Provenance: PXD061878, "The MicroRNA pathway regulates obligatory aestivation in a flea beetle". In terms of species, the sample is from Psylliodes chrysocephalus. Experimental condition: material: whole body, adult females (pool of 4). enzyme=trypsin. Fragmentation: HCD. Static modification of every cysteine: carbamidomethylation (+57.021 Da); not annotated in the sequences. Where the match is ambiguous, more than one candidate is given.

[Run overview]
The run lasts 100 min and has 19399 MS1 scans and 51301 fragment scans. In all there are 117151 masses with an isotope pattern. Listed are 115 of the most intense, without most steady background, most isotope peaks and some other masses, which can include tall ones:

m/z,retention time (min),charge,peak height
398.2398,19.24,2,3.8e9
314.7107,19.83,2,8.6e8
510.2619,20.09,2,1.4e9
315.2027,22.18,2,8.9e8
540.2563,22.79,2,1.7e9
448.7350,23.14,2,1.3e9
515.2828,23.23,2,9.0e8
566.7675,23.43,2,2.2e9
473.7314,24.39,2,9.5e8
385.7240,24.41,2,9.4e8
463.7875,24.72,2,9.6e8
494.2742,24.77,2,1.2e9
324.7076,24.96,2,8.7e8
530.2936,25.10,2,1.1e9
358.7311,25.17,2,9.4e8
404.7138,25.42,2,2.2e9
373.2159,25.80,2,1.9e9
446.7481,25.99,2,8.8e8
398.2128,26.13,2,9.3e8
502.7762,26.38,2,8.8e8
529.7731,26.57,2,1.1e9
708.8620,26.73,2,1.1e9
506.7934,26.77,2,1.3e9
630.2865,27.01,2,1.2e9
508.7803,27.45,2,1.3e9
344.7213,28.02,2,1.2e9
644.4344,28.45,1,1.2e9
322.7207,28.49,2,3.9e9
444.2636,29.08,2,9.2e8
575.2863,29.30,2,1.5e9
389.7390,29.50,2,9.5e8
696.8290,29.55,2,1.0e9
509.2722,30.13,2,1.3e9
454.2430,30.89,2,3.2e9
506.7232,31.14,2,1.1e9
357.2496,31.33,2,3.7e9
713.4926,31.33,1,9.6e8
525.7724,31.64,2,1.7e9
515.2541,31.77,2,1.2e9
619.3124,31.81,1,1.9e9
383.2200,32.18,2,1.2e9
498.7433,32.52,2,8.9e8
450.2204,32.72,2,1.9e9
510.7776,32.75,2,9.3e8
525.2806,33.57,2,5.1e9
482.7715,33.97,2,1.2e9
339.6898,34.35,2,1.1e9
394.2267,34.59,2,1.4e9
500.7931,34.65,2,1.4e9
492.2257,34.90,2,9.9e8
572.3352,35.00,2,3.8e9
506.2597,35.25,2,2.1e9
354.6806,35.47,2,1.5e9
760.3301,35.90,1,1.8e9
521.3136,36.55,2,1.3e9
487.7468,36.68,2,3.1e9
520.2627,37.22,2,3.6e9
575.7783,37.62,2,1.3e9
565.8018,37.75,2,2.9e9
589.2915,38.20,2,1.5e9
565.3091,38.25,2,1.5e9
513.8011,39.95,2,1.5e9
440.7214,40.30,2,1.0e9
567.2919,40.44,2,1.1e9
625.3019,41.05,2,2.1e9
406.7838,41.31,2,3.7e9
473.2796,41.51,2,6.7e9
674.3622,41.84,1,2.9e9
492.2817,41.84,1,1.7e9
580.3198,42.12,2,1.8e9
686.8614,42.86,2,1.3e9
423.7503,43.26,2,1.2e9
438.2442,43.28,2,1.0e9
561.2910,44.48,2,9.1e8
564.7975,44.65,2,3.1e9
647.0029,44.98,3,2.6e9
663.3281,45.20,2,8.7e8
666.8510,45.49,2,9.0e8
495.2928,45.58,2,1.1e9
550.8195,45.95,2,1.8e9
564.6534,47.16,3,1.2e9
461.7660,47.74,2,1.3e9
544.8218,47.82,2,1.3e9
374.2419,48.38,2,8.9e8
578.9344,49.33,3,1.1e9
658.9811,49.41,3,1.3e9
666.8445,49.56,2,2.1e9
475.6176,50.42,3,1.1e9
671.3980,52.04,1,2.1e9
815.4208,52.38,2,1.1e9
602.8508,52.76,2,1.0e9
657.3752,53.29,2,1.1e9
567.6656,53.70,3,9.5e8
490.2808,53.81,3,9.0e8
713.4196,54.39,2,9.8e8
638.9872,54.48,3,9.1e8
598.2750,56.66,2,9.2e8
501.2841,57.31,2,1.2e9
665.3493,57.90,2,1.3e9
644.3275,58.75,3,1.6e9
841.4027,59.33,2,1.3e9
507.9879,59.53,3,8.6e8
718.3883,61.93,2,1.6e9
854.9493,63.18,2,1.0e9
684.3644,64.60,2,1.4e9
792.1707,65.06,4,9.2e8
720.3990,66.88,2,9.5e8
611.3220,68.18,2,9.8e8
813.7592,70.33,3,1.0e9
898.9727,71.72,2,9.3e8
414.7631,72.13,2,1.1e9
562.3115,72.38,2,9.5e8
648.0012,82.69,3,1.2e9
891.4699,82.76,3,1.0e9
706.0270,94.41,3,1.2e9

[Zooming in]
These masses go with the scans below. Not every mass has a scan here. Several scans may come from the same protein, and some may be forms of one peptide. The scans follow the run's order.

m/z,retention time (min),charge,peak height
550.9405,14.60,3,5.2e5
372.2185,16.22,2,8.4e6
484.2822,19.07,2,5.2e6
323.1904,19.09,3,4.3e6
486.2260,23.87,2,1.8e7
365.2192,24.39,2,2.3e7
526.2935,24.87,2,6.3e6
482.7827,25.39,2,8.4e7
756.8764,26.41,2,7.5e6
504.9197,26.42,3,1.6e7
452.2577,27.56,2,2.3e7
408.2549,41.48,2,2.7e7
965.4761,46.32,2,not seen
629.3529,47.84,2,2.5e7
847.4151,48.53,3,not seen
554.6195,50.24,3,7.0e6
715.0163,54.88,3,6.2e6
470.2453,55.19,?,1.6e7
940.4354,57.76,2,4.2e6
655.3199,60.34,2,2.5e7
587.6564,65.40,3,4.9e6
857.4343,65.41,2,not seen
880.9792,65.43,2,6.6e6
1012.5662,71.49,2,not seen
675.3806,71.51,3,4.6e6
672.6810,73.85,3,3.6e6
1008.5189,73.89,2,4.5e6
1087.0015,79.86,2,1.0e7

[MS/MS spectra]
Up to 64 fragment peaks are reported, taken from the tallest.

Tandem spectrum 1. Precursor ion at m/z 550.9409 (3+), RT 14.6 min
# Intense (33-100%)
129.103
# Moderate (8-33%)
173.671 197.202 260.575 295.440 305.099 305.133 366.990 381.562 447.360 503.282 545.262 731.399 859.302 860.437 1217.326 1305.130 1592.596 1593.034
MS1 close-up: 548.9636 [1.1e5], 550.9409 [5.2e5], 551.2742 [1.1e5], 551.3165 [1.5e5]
Fragment assignments: none
Proposed peptide: not identified

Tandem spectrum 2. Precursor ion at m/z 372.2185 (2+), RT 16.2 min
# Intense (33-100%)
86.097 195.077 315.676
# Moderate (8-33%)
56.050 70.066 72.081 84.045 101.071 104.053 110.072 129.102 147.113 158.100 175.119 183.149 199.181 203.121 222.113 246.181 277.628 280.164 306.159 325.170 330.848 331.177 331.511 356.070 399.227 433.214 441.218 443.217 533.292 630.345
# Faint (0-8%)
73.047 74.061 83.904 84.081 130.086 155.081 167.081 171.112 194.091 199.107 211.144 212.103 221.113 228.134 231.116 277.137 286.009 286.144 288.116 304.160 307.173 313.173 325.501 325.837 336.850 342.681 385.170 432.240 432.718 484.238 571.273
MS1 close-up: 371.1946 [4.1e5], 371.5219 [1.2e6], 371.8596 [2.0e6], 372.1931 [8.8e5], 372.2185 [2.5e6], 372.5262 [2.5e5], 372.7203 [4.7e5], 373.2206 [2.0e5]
Fragment assignments:
* 147.11 = y1
* 246.18 = y2
* 432.24 = y4
* 533.29 = y5
* 630.35 = y6
* 315.68 = y6 2+
* 211.14 = b2
* 129.10 = y1-H2O
* 130.09 = y1-NH3
* 183.15 = a2
* 288.12 = internal TGE
* 385.17 = internal PTGE
* 484.24 = internal PTGEV
* 70.07 = imm(P)
* 72.08 = imm(V)
* 74.06 = imm(T)
* 84.05 = imm(E-H2O)
* 84.08 = imm(K-NH3)
* 86.10 = imm(L/I)
Proposed peptide: LPTGEVK (more likely than not)

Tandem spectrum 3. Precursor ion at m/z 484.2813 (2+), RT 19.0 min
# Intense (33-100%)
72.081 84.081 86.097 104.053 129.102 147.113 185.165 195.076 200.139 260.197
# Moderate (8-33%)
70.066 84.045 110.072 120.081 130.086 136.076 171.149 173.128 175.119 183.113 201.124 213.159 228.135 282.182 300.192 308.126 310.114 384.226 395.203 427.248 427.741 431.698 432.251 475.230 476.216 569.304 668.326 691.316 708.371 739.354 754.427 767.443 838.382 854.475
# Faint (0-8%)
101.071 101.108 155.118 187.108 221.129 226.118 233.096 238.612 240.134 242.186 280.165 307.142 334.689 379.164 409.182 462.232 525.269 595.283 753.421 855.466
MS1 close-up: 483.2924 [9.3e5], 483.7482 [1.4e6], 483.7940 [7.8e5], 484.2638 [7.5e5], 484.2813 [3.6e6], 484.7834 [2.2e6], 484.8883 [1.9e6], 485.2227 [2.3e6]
Fragment assignments:
* 147.11 = y1
* 260.20 = y2
* 432.25 = y4
* 569.30 = y5
* 334.69 = y6 2+
* 767.44 = y7
* 384.23 = y7 2+
* 854.48 = y8
* 427.74 = y8 2+
* 201.12 = b2
* 300.19 = b3
* 708.37 = b7
* 129.10 = y1-H2O
* 130.09 = y1-NH3
* 242.19 = y2-H2O
* 183.11 = b2-H2O
* 282.18 = b3-H2O
* 173.13 = a2
* 310.11 = internal HGD
* 409.18 = internal VHGD
* 72.08 = imm(V)
* 84.08 = imm(K-NH3)
* 86.10 = imm(L/I)
* 101.11 = imm(K)
* 110.07 = imm(H)
Proposed peptide: LSVVHGDLK (almost certain)

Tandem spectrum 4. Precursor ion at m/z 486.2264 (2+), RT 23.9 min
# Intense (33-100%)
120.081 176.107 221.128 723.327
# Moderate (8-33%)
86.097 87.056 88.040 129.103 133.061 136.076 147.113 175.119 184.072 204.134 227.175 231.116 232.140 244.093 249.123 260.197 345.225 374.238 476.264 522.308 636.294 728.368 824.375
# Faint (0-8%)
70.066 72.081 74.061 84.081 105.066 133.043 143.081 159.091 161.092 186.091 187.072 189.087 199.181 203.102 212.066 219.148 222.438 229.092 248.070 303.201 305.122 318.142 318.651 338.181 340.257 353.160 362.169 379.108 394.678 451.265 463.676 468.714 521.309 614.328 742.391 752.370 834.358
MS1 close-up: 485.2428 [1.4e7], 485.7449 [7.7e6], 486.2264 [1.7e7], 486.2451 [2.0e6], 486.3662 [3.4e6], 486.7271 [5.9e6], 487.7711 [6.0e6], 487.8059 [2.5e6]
Fragment assignments:
* 175.12 = y1
* 232.14 = y2
* 345.23 = y3
* 476.26 = y4
* 636.29 = y5
* 318.65 = y5 2+
* 723.33 = y6
* 362.17 = y6 2+
* 824.38 = y7
* 249.12 = b2
* 353.16 = y6-H2O 2+
* 231.12 = b2-H2O
* 318.14 = b3-H2O
* 221.13 = a2
* 161.09 = internal TS-CO
* 189.09 = internal TS
* 248.07 = internal SC
* 379.11 = internal SCM
* 74.06 = imm(T)
* 86.10 = imm(L/I)
* 120.08 = imm(F)
* 133.04 = imm(C(cam))
Proposed peptide: FTSCMIGR (almost certain)

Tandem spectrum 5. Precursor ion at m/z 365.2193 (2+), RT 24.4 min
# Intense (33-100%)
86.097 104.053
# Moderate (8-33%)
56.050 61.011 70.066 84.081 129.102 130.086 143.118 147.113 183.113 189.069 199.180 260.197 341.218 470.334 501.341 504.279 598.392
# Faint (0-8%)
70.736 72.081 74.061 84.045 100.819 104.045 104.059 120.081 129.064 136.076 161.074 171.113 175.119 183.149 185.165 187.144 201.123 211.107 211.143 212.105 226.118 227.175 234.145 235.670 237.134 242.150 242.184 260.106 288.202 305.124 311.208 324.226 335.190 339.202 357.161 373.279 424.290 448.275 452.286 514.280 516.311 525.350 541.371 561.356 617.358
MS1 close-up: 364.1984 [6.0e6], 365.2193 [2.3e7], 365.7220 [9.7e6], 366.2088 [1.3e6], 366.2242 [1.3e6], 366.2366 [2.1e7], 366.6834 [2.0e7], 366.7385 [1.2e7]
Fragment assignments:
* 147.11 = y1
* 260.20 = y2
* 373.28 = y3
* 470.33 = y4
* 235.67 = y4 2+
* 541.37 = y5
* 598.39 = y6
* 189.07 = b2
* 260.11 = b3
* 357.16 = b4
* 129.10 = y1-H2O
* 130.09 = y1-NH3
* 242.18 = y2-H2O
* 161.07 = a2
* 183.15 = internal PI-CO
* 199.18 = internal IL-CO
* 211.14 = internal PI
* 226.12 = internal GAP
* 227.18 = internal IL
* 324.23 = internal PIL
* 339.20 = internal GAPI
* 70.07 = imm(P)
* 84.08 = imm(K-NH3)
* 86.10 = imm(L/I)
* 104.05 = imm(M)
Proposed peptide: MGAPILK (almost certain)

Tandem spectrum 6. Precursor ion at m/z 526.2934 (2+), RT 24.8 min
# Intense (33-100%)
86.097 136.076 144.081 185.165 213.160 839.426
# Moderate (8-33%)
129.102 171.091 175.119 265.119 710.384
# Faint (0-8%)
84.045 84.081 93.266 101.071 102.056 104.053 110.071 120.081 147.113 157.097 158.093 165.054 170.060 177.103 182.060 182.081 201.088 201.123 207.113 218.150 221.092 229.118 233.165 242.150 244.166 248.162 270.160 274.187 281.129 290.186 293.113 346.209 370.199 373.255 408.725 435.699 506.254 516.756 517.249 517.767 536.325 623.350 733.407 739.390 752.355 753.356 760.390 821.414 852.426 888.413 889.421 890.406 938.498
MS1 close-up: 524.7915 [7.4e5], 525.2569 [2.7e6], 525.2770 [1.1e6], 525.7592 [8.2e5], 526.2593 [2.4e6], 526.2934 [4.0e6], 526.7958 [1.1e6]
Fragment assignments:
* 175.12 = y1
* 274.19 = y2
* 373.26 = y3
* 536.33 = y4
* 623.35 = y5
* 710.38 = y6
* 839.43 = y7
* 938.50 = y8
* 213.16 = b2
* 158.09 = y1-NH3
* 821.41 = y7-H2O
* 760.39 = b7-H2O
* 185.17 = a2
* 201.12 = internal VE-CO
* 229.12 = internal VE
* 84.05 = imm(E-H2O)
* 86.10 = imm(L/I)
* 102.06 = imm(E)
* 136.08 = imm(Y)
Proposed peptide: LVESSYVVR (almost certain)

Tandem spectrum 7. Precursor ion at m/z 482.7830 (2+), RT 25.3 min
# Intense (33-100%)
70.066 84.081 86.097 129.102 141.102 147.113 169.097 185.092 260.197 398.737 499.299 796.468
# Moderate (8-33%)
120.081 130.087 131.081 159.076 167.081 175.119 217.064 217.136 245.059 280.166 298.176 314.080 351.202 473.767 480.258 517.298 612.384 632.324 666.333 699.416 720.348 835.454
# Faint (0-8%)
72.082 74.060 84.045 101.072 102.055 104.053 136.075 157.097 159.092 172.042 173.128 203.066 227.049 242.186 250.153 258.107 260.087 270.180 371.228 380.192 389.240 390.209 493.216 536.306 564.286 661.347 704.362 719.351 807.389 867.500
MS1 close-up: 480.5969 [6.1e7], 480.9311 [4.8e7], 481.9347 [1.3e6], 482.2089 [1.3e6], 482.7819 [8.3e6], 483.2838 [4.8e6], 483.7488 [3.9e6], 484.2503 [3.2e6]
Fragment assignments:
* 175.12 = y1
* 499.30 = y5
* 250.15 = y5 2+
* 612.38 = y6
* 699.42 = y7
* 796.47 = y8
* 398.74 = y8 2+
* 867.50 = y9
* 169.10 = b2
* 141.10 = a2
* 157.10 = internal PS-CO
* 167.08 = internal PS-H2O
* 185.09 = internal PS
* 280.17 = internal PSI-H2O
* 298.18 = internal PSI
* 70.07 = imm(P)
* 72.08 = imm(V)
* 86.10 = imm(L/I)
Proposed peptide: PAPSIPVAGR (almost certain)

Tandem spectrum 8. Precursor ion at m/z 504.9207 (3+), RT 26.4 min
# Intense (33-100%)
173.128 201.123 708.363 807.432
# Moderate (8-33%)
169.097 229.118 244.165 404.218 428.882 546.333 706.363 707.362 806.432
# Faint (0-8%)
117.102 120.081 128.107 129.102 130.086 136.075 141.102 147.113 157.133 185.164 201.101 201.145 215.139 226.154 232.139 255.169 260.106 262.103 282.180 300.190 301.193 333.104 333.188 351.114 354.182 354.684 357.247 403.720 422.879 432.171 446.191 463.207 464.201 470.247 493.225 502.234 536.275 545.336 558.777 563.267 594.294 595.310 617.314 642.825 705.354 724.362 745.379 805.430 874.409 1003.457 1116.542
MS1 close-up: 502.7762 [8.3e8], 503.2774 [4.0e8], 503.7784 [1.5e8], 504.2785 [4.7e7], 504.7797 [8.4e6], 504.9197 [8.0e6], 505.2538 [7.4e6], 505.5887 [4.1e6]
Fragment assignments:
* 232.14 = y2
* 333.19 = y3
* 470.25 = y4
* 617.31 = y5
* 745.38 = y6
* 874.41 = y7
* 1003.46 = y8
* 502.23 = y8 2+
* 1116.54 = y9
* 558.78 = y9 2+
* 594.29 = y10 2+
* 642.83 = y11 2+
* 428.88 = y11 3+
* 229.12 = b2
* 493.23 = y8-H2O 2+
* 201.12 = a2
* 282.18 = internal PAI
* 120.08 = imm(F)
Proposed peptide: VEPAIEEQFHTGR (almost certain)

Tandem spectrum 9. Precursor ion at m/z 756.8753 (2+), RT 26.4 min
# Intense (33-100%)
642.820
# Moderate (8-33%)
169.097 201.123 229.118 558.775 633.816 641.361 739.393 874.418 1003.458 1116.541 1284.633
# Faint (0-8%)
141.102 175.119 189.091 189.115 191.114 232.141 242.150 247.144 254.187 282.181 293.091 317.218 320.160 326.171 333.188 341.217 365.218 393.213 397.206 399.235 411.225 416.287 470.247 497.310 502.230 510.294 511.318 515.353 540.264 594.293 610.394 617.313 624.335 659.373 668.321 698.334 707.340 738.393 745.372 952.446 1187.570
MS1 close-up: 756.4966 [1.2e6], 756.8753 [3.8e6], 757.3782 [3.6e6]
The same neutral mass as scan 8, in a different charge state and at about the same time. The peaks in common include scan 8's y6, y7, y8, y8 2+, y9, y9 2+, y10 2+ and y11 2+.
Fragment assignments:
* 175.12 = y1
* 232.14 = y2
* 333.19 = y3
* 470.25 = y4
* 617.31 = y5
* 745.37 = y6
* 874.42 = y7
* 1003.46 = y8
* 502.23 = y8 2+
* 1116.54 = y9
* 558.78 = y9 2+
* 1187.57 = y10
* 594.29 = y10 2+
* 1284.63 = y11
* 642.82 = y11 2+
* 707.34 = y12 2+
* 229.12 = b2
* 326.17 = b3
* 397.21 = b4
* 510.29 = b5
* 633.82 = y11-H2O 2+
* 698.33 = y12-H2O 2+
* 201.12 = a2
* 141.10 = internal PA-CO
* 169.10 = internal PA
* 282.18 = internal PAI
* 411.23 = internal EPAI
* 540.26 = internal PAIEE
* 668.32 = internal PAIEEQ
Proposed peptide: VEPAIEEQFHTGR (almost certain)

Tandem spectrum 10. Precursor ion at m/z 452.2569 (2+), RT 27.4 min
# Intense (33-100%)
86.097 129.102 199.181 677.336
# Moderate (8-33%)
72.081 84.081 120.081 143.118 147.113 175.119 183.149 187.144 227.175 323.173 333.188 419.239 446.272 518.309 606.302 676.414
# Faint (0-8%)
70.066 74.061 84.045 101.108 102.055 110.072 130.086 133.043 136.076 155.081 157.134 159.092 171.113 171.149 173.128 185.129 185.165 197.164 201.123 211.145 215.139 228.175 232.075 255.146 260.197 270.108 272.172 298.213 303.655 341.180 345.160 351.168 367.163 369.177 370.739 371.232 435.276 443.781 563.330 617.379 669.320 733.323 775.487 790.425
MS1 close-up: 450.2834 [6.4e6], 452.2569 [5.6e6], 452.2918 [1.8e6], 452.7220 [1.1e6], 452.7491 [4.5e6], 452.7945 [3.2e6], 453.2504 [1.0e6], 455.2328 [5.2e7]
Fragment assignments:
* 175.12 = y1
* 333.19 = y3
* 446.27 = y4
* 606.30 = y5
* 303.66 = y5 2+
* 677.34 = y6
* 790.43 = y7
* 227.18 = b2
* 298.21 = b3
* 199.18 = a2
* 157.13 = internal LA-CO
* 185.13 = internal LA
* 232.08 = internal AC
* 345.16 = internal LAC
* 86.10 = imm(L/I)
* 133.04 = imm(C(cam))
Proposed peptide: LLACLASR (almost certain)

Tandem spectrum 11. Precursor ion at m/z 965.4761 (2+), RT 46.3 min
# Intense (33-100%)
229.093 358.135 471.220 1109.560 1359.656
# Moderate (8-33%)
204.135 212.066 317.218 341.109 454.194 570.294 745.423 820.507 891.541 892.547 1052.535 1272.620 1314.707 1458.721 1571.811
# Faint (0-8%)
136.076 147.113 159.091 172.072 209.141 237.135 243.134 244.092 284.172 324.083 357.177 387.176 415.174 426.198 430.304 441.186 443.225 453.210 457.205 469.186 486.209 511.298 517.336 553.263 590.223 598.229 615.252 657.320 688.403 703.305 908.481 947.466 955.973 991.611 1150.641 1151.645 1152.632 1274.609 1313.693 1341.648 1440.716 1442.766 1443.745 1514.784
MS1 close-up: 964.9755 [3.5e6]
Fragment assignments:
* 147.11 = y1
* 204.14 = y2
* 317.22 = y3
* 430.30 = y4
* 517.34 = y5
* 688.40 = y7
* 745.42 = y8
* 908.48 = y9
* 1052.54 = y11
* 1109.56 = y12
* 1272.62 = y13
* 1359.66 = y14
* 1458.72 = y15
* 1571.81 = y16
* 229.09 = b2
* 358.14 = b3
* 471.22 = b4
* 570.29 = b5
* 657.32 = b6
* 1341.65 = y14-H2O
* 1440.72 = y15-H2O
* 212.07 = b2-NH3
* 341.11 = b3-NH3
* 453.21 = b4-H2O
* 454.19 = b4-NH3
* 553.26 = b5-NH3
* 443.23 = a4
* 955.97 = parent-H2O 2+
* 172.07 = internal GN
* 243.13 = internal EI
* 244.09 = internal NE
* 357.18 = internal NEI
* 136.08 = imm(Y)
Proposed peptide: NNEIVSYGSGYGGNSLLGK as its M+1 isotope (almost certain)

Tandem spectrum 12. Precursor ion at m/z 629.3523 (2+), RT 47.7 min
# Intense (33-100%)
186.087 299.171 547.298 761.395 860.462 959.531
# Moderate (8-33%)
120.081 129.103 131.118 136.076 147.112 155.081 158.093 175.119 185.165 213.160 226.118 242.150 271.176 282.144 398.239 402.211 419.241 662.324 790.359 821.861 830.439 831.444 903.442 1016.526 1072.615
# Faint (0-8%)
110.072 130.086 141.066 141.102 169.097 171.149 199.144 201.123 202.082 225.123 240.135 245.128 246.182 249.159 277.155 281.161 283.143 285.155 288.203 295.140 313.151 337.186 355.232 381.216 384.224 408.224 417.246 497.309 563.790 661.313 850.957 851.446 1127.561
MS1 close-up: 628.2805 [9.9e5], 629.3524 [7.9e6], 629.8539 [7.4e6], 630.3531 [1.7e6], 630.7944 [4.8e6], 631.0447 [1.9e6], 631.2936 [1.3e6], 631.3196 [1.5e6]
Fragment assignments:
* 175.12 = y1
* 419.24 = y3
* 547.30 = y5
* 662.32 = y6
* 761.40 = y7
* 860.46 = y8
* 959.53 = y9
* 1072.62 = y10
* 186.09 = b2
* 299.17 = b3
* 398.24 = b4
* 497.31 = b5
* 402.21 = y3-NH3
* 281.16 = b3-H2O
* 282.14 = b3-NH3
* 381.22 = b4-NH3
* 158.09 = a2
* 271.18 = a3
* 141.10 = internal AP-CO
* 169.10 = internal AP
* 171.15 = internal VV-CO
* 185.17 = internal IV-CO
* 199.14 = internal VV
* 213.16 = internal IV
* 226.12 = internal GAP
* 245.13 = internal PF
* 120.08 = imm(F)
Proposed peptide: NAIVVVDGAPFR (almost certain)

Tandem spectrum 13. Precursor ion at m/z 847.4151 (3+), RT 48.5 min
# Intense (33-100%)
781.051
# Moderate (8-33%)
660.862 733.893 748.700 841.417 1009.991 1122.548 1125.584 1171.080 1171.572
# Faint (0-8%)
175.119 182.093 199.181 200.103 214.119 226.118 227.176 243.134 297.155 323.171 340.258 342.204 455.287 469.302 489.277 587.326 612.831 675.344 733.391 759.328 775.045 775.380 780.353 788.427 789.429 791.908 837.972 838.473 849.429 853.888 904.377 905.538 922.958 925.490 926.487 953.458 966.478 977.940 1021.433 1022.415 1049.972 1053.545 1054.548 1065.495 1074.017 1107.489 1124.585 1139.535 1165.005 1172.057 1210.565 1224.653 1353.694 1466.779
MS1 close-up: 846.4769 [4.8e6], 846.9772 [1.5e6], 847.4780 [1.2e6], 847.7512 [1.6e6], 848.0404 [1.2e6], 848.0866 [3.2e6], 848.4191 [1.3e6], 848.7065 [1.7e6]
Fragment assignments:
* 175.12 = y1
* 587.33 = y12 2+
* 660.86 = y13 2+
* 791.91 = y15 2+
* 849.43 = y16 2+
* 922.96 = y17 2+
* 966.48 = y18 2+
* 1009.99 = y19 2+
* 1074.02 = y20 2+
* 1122.55 = y21 2+
* 748.70 = y21 3+
* 1171.08 = y22 2+
* 781.05 = y22 3+
* 200.10 = b2
* 297.16 = b3
* 1065.50 = y20-NH3 2+
* 182.09 = b2-H2O
* 1139.54 = b22-NH3 2+
* 841.42 = parent-H2O 3+
* 323.17 = internal PPQ
* 1171.57 = y22 2+ M+1
Proposed peptide: QAPPQSSFDFDFGPPSRPAPAPAR (highly likely)
Probably co-isolated: LILEVAQHLGENTVR (2+, m/z 846.48): b2 227.18, b3 340.26, b4 469.30, y4 489.28, y6 675.34, y7 788.43, y8 925.49, y9 1053.55, y10 1124.59

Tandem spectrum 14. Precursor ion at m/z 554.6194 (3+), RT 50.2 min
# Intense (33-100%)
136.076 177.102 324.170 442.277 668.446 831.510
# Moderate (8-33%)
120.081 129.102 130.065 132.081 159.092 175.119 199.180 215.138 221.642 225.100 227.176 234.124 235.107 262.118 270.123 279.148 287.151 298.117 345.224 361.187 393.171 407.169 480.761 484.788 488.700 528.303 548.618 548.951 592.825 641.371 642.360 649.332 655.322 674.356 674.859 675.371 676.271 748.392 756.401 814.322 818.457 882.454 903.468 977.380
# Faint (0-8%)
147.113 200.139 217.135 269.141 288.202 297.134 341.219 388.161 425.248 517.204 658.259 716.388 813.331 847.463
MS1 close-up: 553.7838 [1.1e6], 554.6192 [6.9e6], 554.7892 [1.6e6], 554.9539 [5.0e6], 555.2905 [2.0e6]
Fragment assignments:
* 175.12 = y1
* 345.22 = y3
* 442.28 = y4
* 221.64 = y4 2+
* 668.45 = y6
* 831.51 = y7
* 484.79 = y8 2+
* 528.30 = y9 2+
* 592.83 = y10 2+
* 674.36 = y11 2+
* 425.25 = y4-NH3
* 297.13 = b2-H2O
* 298.12 = b2-NH3
* 676.27 = b5-H2O
* 813.33 = b6-H2O
* 814.32 = b6-NH3
* 407.17 = b6-H2O 2+
* 977.38 = b7-NH3
* 488.70 = b7-H2O 2+
* 287.15 = a2
* 548.62 = parent-H2O 3+
* 199.18 = internal IL-CO
* 225.10 = internal SH
* 227.18 = internal IL
* 388.16 = internal SHY
* 517.20 = internal YESH
* 136.08 = imm(Y)
* 159.09 = imm(W)
* 548.95 = parent-H2O 3+ M+1
* 674.86 = y11 2+ M+1
Proposed peptide: QWYESHYILPLGR (almost certain)

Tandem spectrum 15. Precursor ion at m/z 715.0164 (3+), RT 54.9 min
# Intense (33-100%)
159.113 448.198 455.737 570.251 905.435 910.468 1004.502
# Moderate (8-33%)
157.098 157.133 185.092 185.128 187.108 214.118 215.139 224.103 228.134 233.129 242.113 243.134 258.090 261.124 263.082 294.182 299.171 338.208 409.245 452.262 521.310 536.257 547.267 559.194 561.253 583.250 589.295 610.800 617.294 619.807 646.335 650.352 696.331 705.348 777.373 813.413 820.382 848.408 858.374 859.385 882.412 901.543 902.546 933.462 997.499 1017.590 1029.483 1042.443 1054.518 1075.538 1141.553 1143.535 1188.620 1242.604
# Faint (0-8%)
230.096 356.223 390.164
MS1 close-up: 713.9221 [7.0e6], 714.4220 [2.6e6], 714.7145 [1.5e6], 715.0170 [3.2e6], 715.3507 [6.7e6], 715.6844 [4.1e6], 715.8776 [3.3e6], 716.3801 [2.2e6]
Fragment assignments:
* 294.18 = y2
* 521.31 = y5
* 650.35 = y6
* 813.41 = y7
* 910.47 = y8
* 455.74 = y8 2+
* 997.50 = y9
* 1054.52 = y10
* 1141.55 = y11
* 619.81 = y12 2+
* 448.20 = b3
* 547.27 = b4
* 646.34 = b5
* 777.37 = b6
* 848.41 = b7
* 905.44 = b8
* 617.29 = b12 2+
* 610.80 = y12-H2O 2+
* 536.26 = b10-H2O 2+
* 224.10 = internal GPS-H2O
* 228.13 = internal GGL
* 242.11 = internal GPS
* 390.16 = internal PYE
Proposed peptide: YFHVVMAGPSGSPYEGGLFK (almost certain)

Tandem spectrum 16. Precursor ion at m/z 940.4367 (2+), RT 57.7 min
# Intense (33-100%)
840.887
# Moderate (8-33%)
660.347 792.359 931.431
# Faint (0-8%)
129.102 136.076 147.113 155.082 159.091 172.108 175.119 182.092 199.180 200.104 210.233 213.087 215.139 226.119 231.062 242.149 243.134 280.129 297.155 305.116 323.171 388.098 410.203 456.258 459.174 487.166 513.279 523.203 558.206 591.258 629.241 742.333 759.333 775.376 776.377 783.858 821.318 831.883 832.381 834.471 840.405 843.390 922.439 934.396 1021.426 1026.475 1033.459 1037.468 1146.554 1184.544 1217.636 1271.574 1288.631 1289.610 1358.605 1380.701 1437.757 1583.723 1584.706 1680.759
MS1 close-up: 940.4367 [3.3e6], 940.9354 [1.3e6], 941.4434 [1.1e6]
Against scan 13, the neutral mass is about 660.36 Da lighter. The peaks in common include scan 13's b2, b3 and y1. Moved by the same mass, divided by the ion's charge: scan 13's y21 2+ to 792.36 (y14 2+ here), y22 2+ to 840.89 (y15 2+ here).
Fragment assignments:
* 175.12 = y1
* 456.26 = y4
* 513.28 = y5
* 660.35 = y6
* 775.38 = y7
* 922.44 = y8
* 1037.47 = y9
* 1184.54 = y10
* 1271.57 = y11
* 1358.61 = y12
* 1583.72 = y14
* 792.36 = y14 2+
* 1680.76 = y15
* 840.89 = y15 2+
* 200.10 = b2
* 297.16 = b3
* 843.39 = b8
* 783.86 = y14-NH3 2+
* 831.88 = y15-H2O 2+
* 832.38 = y15-NH3 2+
* 182.09 = b2-H2O
* 280.13 = b3-NH3
* 172.11 = a2
* 931.43 = parent-H2O 2+
* 155.08 = internal GP
* 226.12 = internal PQ
* 323.17 = internal PPQ
* 410.20 = internal PPQS
Proposed peptide: QAPPQSSFDFDFGPPSR (almost certain)

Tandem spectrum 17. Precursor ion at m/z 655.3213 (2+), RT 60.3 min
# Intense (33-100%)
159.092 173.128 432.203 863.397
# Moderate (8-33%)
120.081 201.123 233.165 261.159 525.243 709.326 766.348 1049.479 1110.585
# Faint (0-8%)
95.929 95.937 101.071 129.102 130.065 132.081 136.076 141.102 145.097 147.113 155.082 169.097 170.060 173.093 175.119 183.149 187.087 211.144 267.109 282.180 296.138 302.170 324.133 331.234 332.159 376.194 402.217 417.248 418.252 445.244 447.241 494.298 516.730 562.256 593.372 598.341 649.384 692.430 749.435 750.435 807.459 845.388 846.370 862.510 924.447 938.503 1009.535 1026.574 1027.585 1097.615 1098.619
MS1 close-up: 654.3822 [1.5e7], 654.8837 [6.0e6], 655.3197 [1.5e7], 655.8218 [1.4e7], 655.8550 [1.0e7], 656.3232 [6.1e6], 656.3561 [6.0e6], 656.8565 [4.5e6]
Fragment assignments:
* 175.12 = y1
* 376.19 = y3
* 562.26 = y5
* 709.33 = y6
* 766.35 = y7
* 863.40 = y8
* 432.20 = y8 2+
* 1049.48 = y9
* 525.24 = y9 2+
* 261.16 = b2
* 447.24 = b3
* 845.39 = y8-H2O
* 846.37 = y8-NH3
* 516.73 = y9-NH3 2+
* 233.17 = a2
* 155.08 = internal PG
* 120.08 = imm(F)
* 159.09 = imm(W)
Proposed peptide: FLWPGFGENSR (almost certain)
Probably co-isolated: TVTAMDVVYALK (2+, m/z 655.86): y1 147.11, b2 201.12, b3 302.17, y3 331.23, y4 494.30, y6 692.43, y7 807.46, y8 938.50, y9 1009.54, y10 1110.59

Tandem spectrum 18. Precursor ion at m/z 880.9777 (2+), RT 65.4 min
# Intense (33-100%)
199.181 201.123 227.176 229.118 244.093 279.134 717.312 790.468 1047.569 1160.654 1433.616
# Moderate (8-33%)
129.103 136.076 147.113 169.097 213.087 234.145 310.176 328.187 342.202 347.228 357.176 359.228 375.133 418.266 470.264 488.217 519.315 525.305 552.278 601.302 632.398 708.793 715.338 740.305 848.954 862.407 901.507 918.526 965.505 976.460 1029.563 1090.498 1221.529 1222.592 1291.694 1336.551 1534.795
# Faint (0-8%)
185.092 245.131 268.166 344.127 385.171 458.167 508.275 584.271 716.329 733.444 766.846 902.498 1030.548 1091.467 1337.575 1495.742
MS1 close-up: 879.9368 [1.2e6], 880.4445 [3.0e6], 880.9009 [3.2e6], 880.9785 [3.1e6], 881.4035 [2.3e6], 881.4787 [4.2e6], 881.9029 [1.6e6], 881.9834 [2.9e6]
Fragment assignments:
* 147.11 = y1
* 234.15 = y2
* 347.23 = y3
* 418.27 = y4
* 519.32 = y5
* 632.40 = y6
* 733.44 = y7
* 790.47 = y8
* 918.53 = y9
* 1047.57 = y10
* 1160.65 = y11
* 1291.69 = y12
* 227.18 = b2
* 342.20 = b3
* 470.26 = b4
* 601.30 = b5
* 129.10 = y1-H2O
* 901.51 = y9-NH3
* 1029.56 = y10-H2O
* 1030.55 = y10-NH3
* 584.27 = b5-NH3
* 199.18 = a2
* 201.12 = internal LS
* 244.09 = internal DQ
* 245.13 = internal ML
* 357.18 = internal IDQ
* 375.13 = internal DQM
* 488.22 = internal IDQM
Proposed peptide: LIDQMLEQGTITALSK (almost certain)
Probably co-isolated: DLVPDMNNFYNQYK (2+, m/z 880.90): b2 229.12, y2 310.18, b3 328.19, y4 552.28, y5 715.34, y6 862.41, y7 976.46, y8 1090.50, y9 1221.53, y11 1433.62

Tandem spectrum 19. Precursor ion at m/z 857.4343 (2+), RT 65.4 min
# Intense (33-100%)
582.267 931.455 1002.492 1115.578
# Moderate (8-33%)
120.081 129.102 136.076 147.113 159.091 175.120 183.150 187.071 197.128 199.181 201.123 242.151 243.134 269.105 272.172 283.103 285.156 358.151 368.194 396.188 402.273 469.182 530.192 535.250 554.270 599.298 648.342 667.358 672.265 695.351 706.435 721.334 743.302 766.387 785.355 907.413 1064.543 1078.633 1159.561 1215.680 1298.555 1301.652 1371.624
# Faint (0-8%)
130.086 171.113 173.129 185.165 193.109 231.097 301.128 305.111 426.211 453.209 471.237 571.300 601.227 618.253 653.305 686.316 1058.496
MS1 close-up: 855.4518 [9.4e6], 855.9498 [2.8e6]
Fragment assignments:
* 147.11 = y1
* 402.27 = y4
* 648.34 = y6
* 931.46 = y9
* 1002.49 = y10
* 1115.58 = y11
* 1301.65 = y12
* 242.15 = b3
* 599.30 = b6
* 129.10 = y1-H2O
* 130.09 = y1-NH3
* 396.19 = b5-NH3
* 582.27 = b6-NH3
* 695.35 = b7-NH3
* 766.39 = b8-NH3
* 571.30 = a6
* 171.11 = internal LG
* 187.07 = internal AD
* 285.16 = internal LGN
* 301.13 = internal NW
* 358.15 = internal GNW
* 471.24 = internal LGNW
* 530.19 = internal PADMD
* 601.23 = internal PADMDA
* 159.09 = imm(W)
Proposed peptide: GALGNWIAPADMDAAIK (almost certain)

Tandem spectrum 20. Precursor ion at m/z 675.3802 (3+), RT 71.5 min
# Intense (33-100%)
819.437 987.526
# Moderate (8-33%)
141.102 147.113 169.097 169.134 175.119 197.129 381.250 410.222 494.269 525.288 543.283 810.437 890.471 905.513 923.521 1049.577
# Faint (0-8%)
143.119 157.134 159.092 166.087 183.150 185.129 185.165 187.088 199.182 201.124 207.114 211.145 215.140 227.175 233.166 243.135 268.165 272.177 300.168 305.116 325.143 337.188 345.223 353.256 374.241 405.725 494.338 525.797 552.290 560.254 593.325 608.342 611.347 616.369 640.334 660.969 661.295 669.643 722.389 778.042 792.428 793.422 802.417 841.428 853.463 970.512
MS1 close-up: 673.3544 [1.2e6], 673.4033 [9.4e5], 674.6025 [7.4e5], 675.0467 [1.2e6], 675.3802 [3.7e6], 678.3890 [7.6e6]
Fragment assignments:
* 147.11 = y1
* 374.24 = y3
* 608.34 = y5
* 722.39 = y6
* 819.44 = y7
* 410.22 = y7 2+
* 890.47 = y8
* 987.53 = y9
* 494.27 = y9 2+
* 185.13 = b2
* 543.28 = b5
* 640.33 = b6
* 810.44 = b8
* 923.52 = b9
* 802.42 = y7-NH3
* 970.51 = y9-NH3
* 792.43 = b8-H2O
* 905.51 = b9-H2O
* 157.13 = a2
* 141.10 = internal PA-CO
* 169.10 = internal PA
* 183.15 = internal PI-CO
* 199.18 = internal LI-CO
* 211.15 = internal PI
* 227.18 = internal LI
* 268.17 = internal PIG
* 381.25 = internal PIGL
* 494.34 = internal PIGLI
Proposed peptide: IAQETPIGLIPAPNSFNLK as its M+1 isotope (almost certain)

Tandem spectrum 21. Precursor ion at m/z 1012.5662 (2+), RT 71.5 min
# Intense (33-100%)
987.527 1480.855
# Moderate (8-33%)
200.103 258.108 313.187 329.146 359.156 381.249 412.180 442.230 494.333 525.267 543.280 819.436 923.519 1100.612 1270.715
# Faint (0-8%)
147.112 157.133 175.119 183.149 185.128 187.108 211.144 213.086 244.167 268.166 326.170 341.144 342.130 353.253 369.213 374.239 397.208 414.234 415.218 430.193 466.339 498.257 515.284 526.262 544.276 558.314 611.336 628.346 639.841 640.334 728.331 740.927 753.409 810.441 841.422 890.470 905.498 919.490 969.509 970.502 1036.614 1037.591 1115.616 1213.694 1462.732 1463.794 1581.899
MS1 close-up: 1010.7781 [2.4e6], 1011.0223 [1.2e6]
Fragment assignments:
* 147.11 = y1
* 374.24 = y3
* 819.44 = y7
* 890.47 = y8
* 987.53 = y9
* 1100.61 = y10
* 1213.69 = y11
* 1270.72 = y12
* 1480.86 = y14
* 740.93 = y14 2+
* 1581.90 = y15
* 185.13 = b2
* 313.19 = b3
* 442.23 = b4
* 543.28 = b5
* 640.33 = b6
* 753.41 = b7
* 810.44 = b8
* 923.52 = b9
* 1036.61 = b10
* 969.51 = y9-H2O
* 970.50 = y9-NH3
* 525.27 = b5-H2O
* 157.13 = a2
* 414.23 = a4
* 515.28 = a5
* 183.15 = internal PI-CO
* 200.10 = internal AQ
* 211.14 = internal PI
* 258.11 = internal QE
* 268.17 = internal PIG
* 329.15 = internal AQE
* 341.14 = internal QET-H2O
* 359.16 = internal QET
* 369.21 = internal TPIG
* 381.25 = internal PIGL
* 430.19 = internal AQET
* 494.33 = internal PIGLI
Proposed peptide: IAQETPIGLIPAPNSFNLK as its M+1 isotope (almost certain)

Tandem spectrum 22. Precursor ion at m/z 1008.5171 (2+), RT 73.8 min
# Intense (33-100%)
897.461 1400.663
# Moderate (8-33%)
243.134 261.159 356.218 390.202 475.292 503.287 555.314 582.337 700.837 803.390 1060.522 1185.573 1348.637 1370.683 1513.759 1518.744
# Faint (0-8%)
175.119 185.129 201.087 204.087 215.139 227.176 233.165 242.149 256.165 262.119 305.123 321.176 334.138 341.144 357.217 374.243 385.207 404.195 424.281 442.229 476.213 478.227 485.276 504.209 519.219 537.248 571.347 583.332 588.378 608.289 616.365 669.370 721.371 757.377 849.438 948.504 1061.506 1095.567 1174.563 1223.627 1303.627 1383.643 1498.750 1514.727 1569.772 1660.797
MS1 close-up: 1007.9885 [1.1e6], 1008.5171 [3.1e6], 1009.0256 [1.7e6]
Fragment assignments:
* 175.12 = y1
* 485.28 = y4
* 582.34 = y5
* 669.37 = y6
* 897.46 = y8
* 1060.52 = y9
* 1174.56 = y10
* 1303.63 = y11
* 1400.66 = y12
* 700.84 = y12 2+
* 1513.76 = y13
* 757.38 = y13 2+
* 1660.80 = y14
* 243.13 = b2
* 356.22 = b3
* 503.29 = b4
* 616.37 = b5
* 1383.64 = y12-NH3
* 1514.73 = b13-NH3
* 215.14 = a2
* 475.29 = a4
* 588.38 = a5
* 233.17 = internal LF-CO
* 261.16 = internal LF
* 341.14 = internal PEN
* 374.24 = internal LFL
* 390.20 = internal ELF
* 504.21 = internal PENY
Proposed peptide: LELFLPENYPMSPPNVR (almost certain)

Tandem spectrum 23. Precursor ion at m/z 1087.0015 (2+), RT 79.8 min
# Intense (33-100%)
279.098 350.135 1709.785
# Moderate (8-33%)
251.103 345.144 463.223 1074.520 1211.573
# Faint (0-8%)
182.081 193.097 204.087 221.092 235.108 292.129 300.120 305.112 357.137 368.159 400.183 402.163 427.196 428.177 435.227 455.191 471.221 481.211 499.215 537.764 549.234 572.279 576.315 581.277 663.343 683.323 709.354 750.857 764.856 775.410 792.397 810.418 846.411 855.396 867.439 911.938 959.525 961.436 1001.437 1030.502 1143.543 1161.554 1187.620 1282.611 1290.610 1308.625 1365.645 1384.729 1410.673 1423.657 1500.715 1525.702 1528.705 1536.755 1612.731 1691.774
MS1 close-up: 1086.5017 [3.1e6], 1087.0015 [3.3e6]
Fragment assignments:
* 182.08 = y1
* 345.14 = y2
* 402.16 = y3
* 549.23 = y4
* 1001.44 = y8
* 1211.57 = y10
* 1282.61 = y11
* 1410.67 = y13
* 1525.70 = y14
* 1612.73 = y15
* 1709.79 = y16
* 855.40 = y16 2+
* 911.94 = y17 2+
* 279.10 = b2
* 350.14 = b3
* 463.22 = b4
* 961.44 = b10
* 1308.63 = b13
* 1423.66 = b14
* 1536.76 = b15
* 1691.77 = y16-H2O
* 1290.61 = b13-H2O
* 251.10 = a2
* 435.23 = a4
* 193.10 = internal GY-CO
* 221.09 = internal GY
* 235.11 = internal YA
* 292.13 = internal SFG
* 300.12 = internal PSD
* 368.16 = internal FGY
* 428.18 = internal PSDGA
* 455.19 = internal SFGY
* 499.22 = internal PSDGAA
* 576.32 = internal PLHDI
* 663.34 = internal PLHDIS
Proposed peptide: DYALPSDGAAPLHDISFGYY as its M+1 isotope (almost certain)

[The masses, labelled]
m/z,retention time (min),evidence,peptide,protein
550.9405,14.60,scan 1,unassigned,-
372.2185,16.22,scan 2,LPTGEVK (uncertain),"Uncharacterized protein (A0A9P0CF99), if the peptide is right"
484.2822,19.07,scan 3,LSVVHGDLK,Phosphoenolpyruvate carboxykinase [GTP] (A0A9P0G9B7)
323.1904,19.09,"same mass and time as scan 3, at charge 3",LSVVHGDLK,Phosphoenolpyruvate carboxykinase [GTP] (A0A9P0G9B7)
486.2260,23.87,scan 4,FTSCMIGR,Phosphoenolpyruvate carboxykinase [GTP] (A0A9P0G9B7)
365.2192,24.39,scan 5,MGAPILK,Phosphoenolpyruvate carboxykinase [GTP] (A0A9P0G9B7)
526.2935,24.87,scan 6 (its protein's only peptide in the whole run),LVESSYVVR,Uncharacterized protein (A0A9P0D222) (rests on one peptide)
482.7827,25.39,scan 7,PAPSIPVAGR,Uncharacterized protein (A0A9P0CF99)
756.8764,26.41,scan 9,VEPAIEEQFHTGR,40S ribosomal protein S8 (A0A9P0GAX2)
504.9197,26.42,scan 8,VEPAIEEQFHTGR,40S ribosomal protein S8 (A0A9P0GAX2)
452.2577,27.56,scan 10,LLACLASR,40S ribosomal protein S8 (A0A9P0GAX2)
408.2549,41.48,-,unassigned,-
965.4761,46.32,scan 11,NNEIVSYGSGYGGNSLLGK as its M+1 isotope,Phosphoenolpyruvate carboxykinase [GTP] (A0A9P0G9B7)
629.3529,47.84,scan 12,NAIVVVDGAPFR,40S ribosomal protein S8 (A0A9P0GAX2)
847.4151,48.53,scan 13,QAPPQSSFDFDFGPPSRPAPAPAR,Uncharacterized protein (A0A9P0CF99)
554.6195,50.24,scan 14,QWYESHYILPLGR,40S ribosomal protein S8 (A0A9P0GAX2)
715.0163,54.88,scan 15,YFHVVMAGPSGSPYEGGLFK,UBC core domain-containing protein (A0A9P0CMF1)
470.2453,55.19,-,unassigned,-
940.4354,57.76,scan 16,QAPPQSSFDFDFGPPSR,Uncharacterized protein (A0A9P0CF99)
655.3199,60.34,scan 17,FLWPGFGENSR,Phosphoenolpyruvate carboxykinase [GTP] (A0A9P0G9B7)
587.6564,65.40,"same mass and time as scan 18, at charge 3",LIDQMLEQGTITALSK,Phosphoenolpyruvate carboxykinase [GTP] (A0A9P0G9B7)
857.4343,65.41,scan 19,GALGNWIAPADMDAAIK,Phosphoenolpyruvate carboxykinase [GTP] (A0A9P0G9B7)
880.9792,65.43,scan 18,LIDQMLEQGTITALSK,Phosphoenolpyruvate carboxykinase [GTP] (A0A9P0G9B7)
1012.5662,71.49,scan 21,IAQETPIGLIPAPNSFNLK as its M+1 isotope,Phosphoenolpyruvate carboxykinase [GTP] (A0A9P0G9B7)
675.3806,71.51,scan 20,IAQETPIGLIPAPNSFNLK as its M+1 isotope,Phosphoenolpyruvate carboxykinase [GTP] (A0A9P0G9B7)
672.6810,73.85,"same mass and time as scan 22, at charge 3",LELFLPENYPMSPPNVR,UBC core domain-containing protein (A0A9P0CMF1)
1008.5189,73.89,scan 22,LELFLPENYPMSPPNVR,UBC core domain-containing protein (A0A9P0CMF1)
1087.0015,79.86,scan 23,DYALPSDGAAPLHDISFGYY as its M+1 isotope,Uncharacterized protein (A0A9P0CF99)

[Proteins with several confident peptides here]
- Scans 3, 4, 5, 11, 17, 18, 19, 20 and 21: 8 peptides of Phosphoenolpyruvate carboxykinase [GTP] (PSYICH_LOCUS2945, A0A9P0G9B7). These scans cover residues 37-45, 80-95, 136-152, 155-162, 201-207, 250-268, 549-559 and 573-591 of its 647 residues.
- Scans 7, 13, 16 and 23: 4 peptides of Uncharacterized protein (PSYICH_LOCUS696, A0A9P0CF99). These scans cover residues 193-216, 293-302 and 313-332 of its 332 residues. Scan 2 may belong here too.
- Scans 8, 9, 10, 12 and 14: 4 peptides of 40S ribosomal protein S8 (PSYICH_LOCUS3576, A0A9P0GAX2). These scans cover residues 99-123 and 158-178 of its 208 residues.
- Scans 15 and 22: 2 peptides of UBC core domain-containing protein (PSYICH_LOCUS3513, A0A9P0CMF1). These scans cover residues 35-71 of its 151 residues.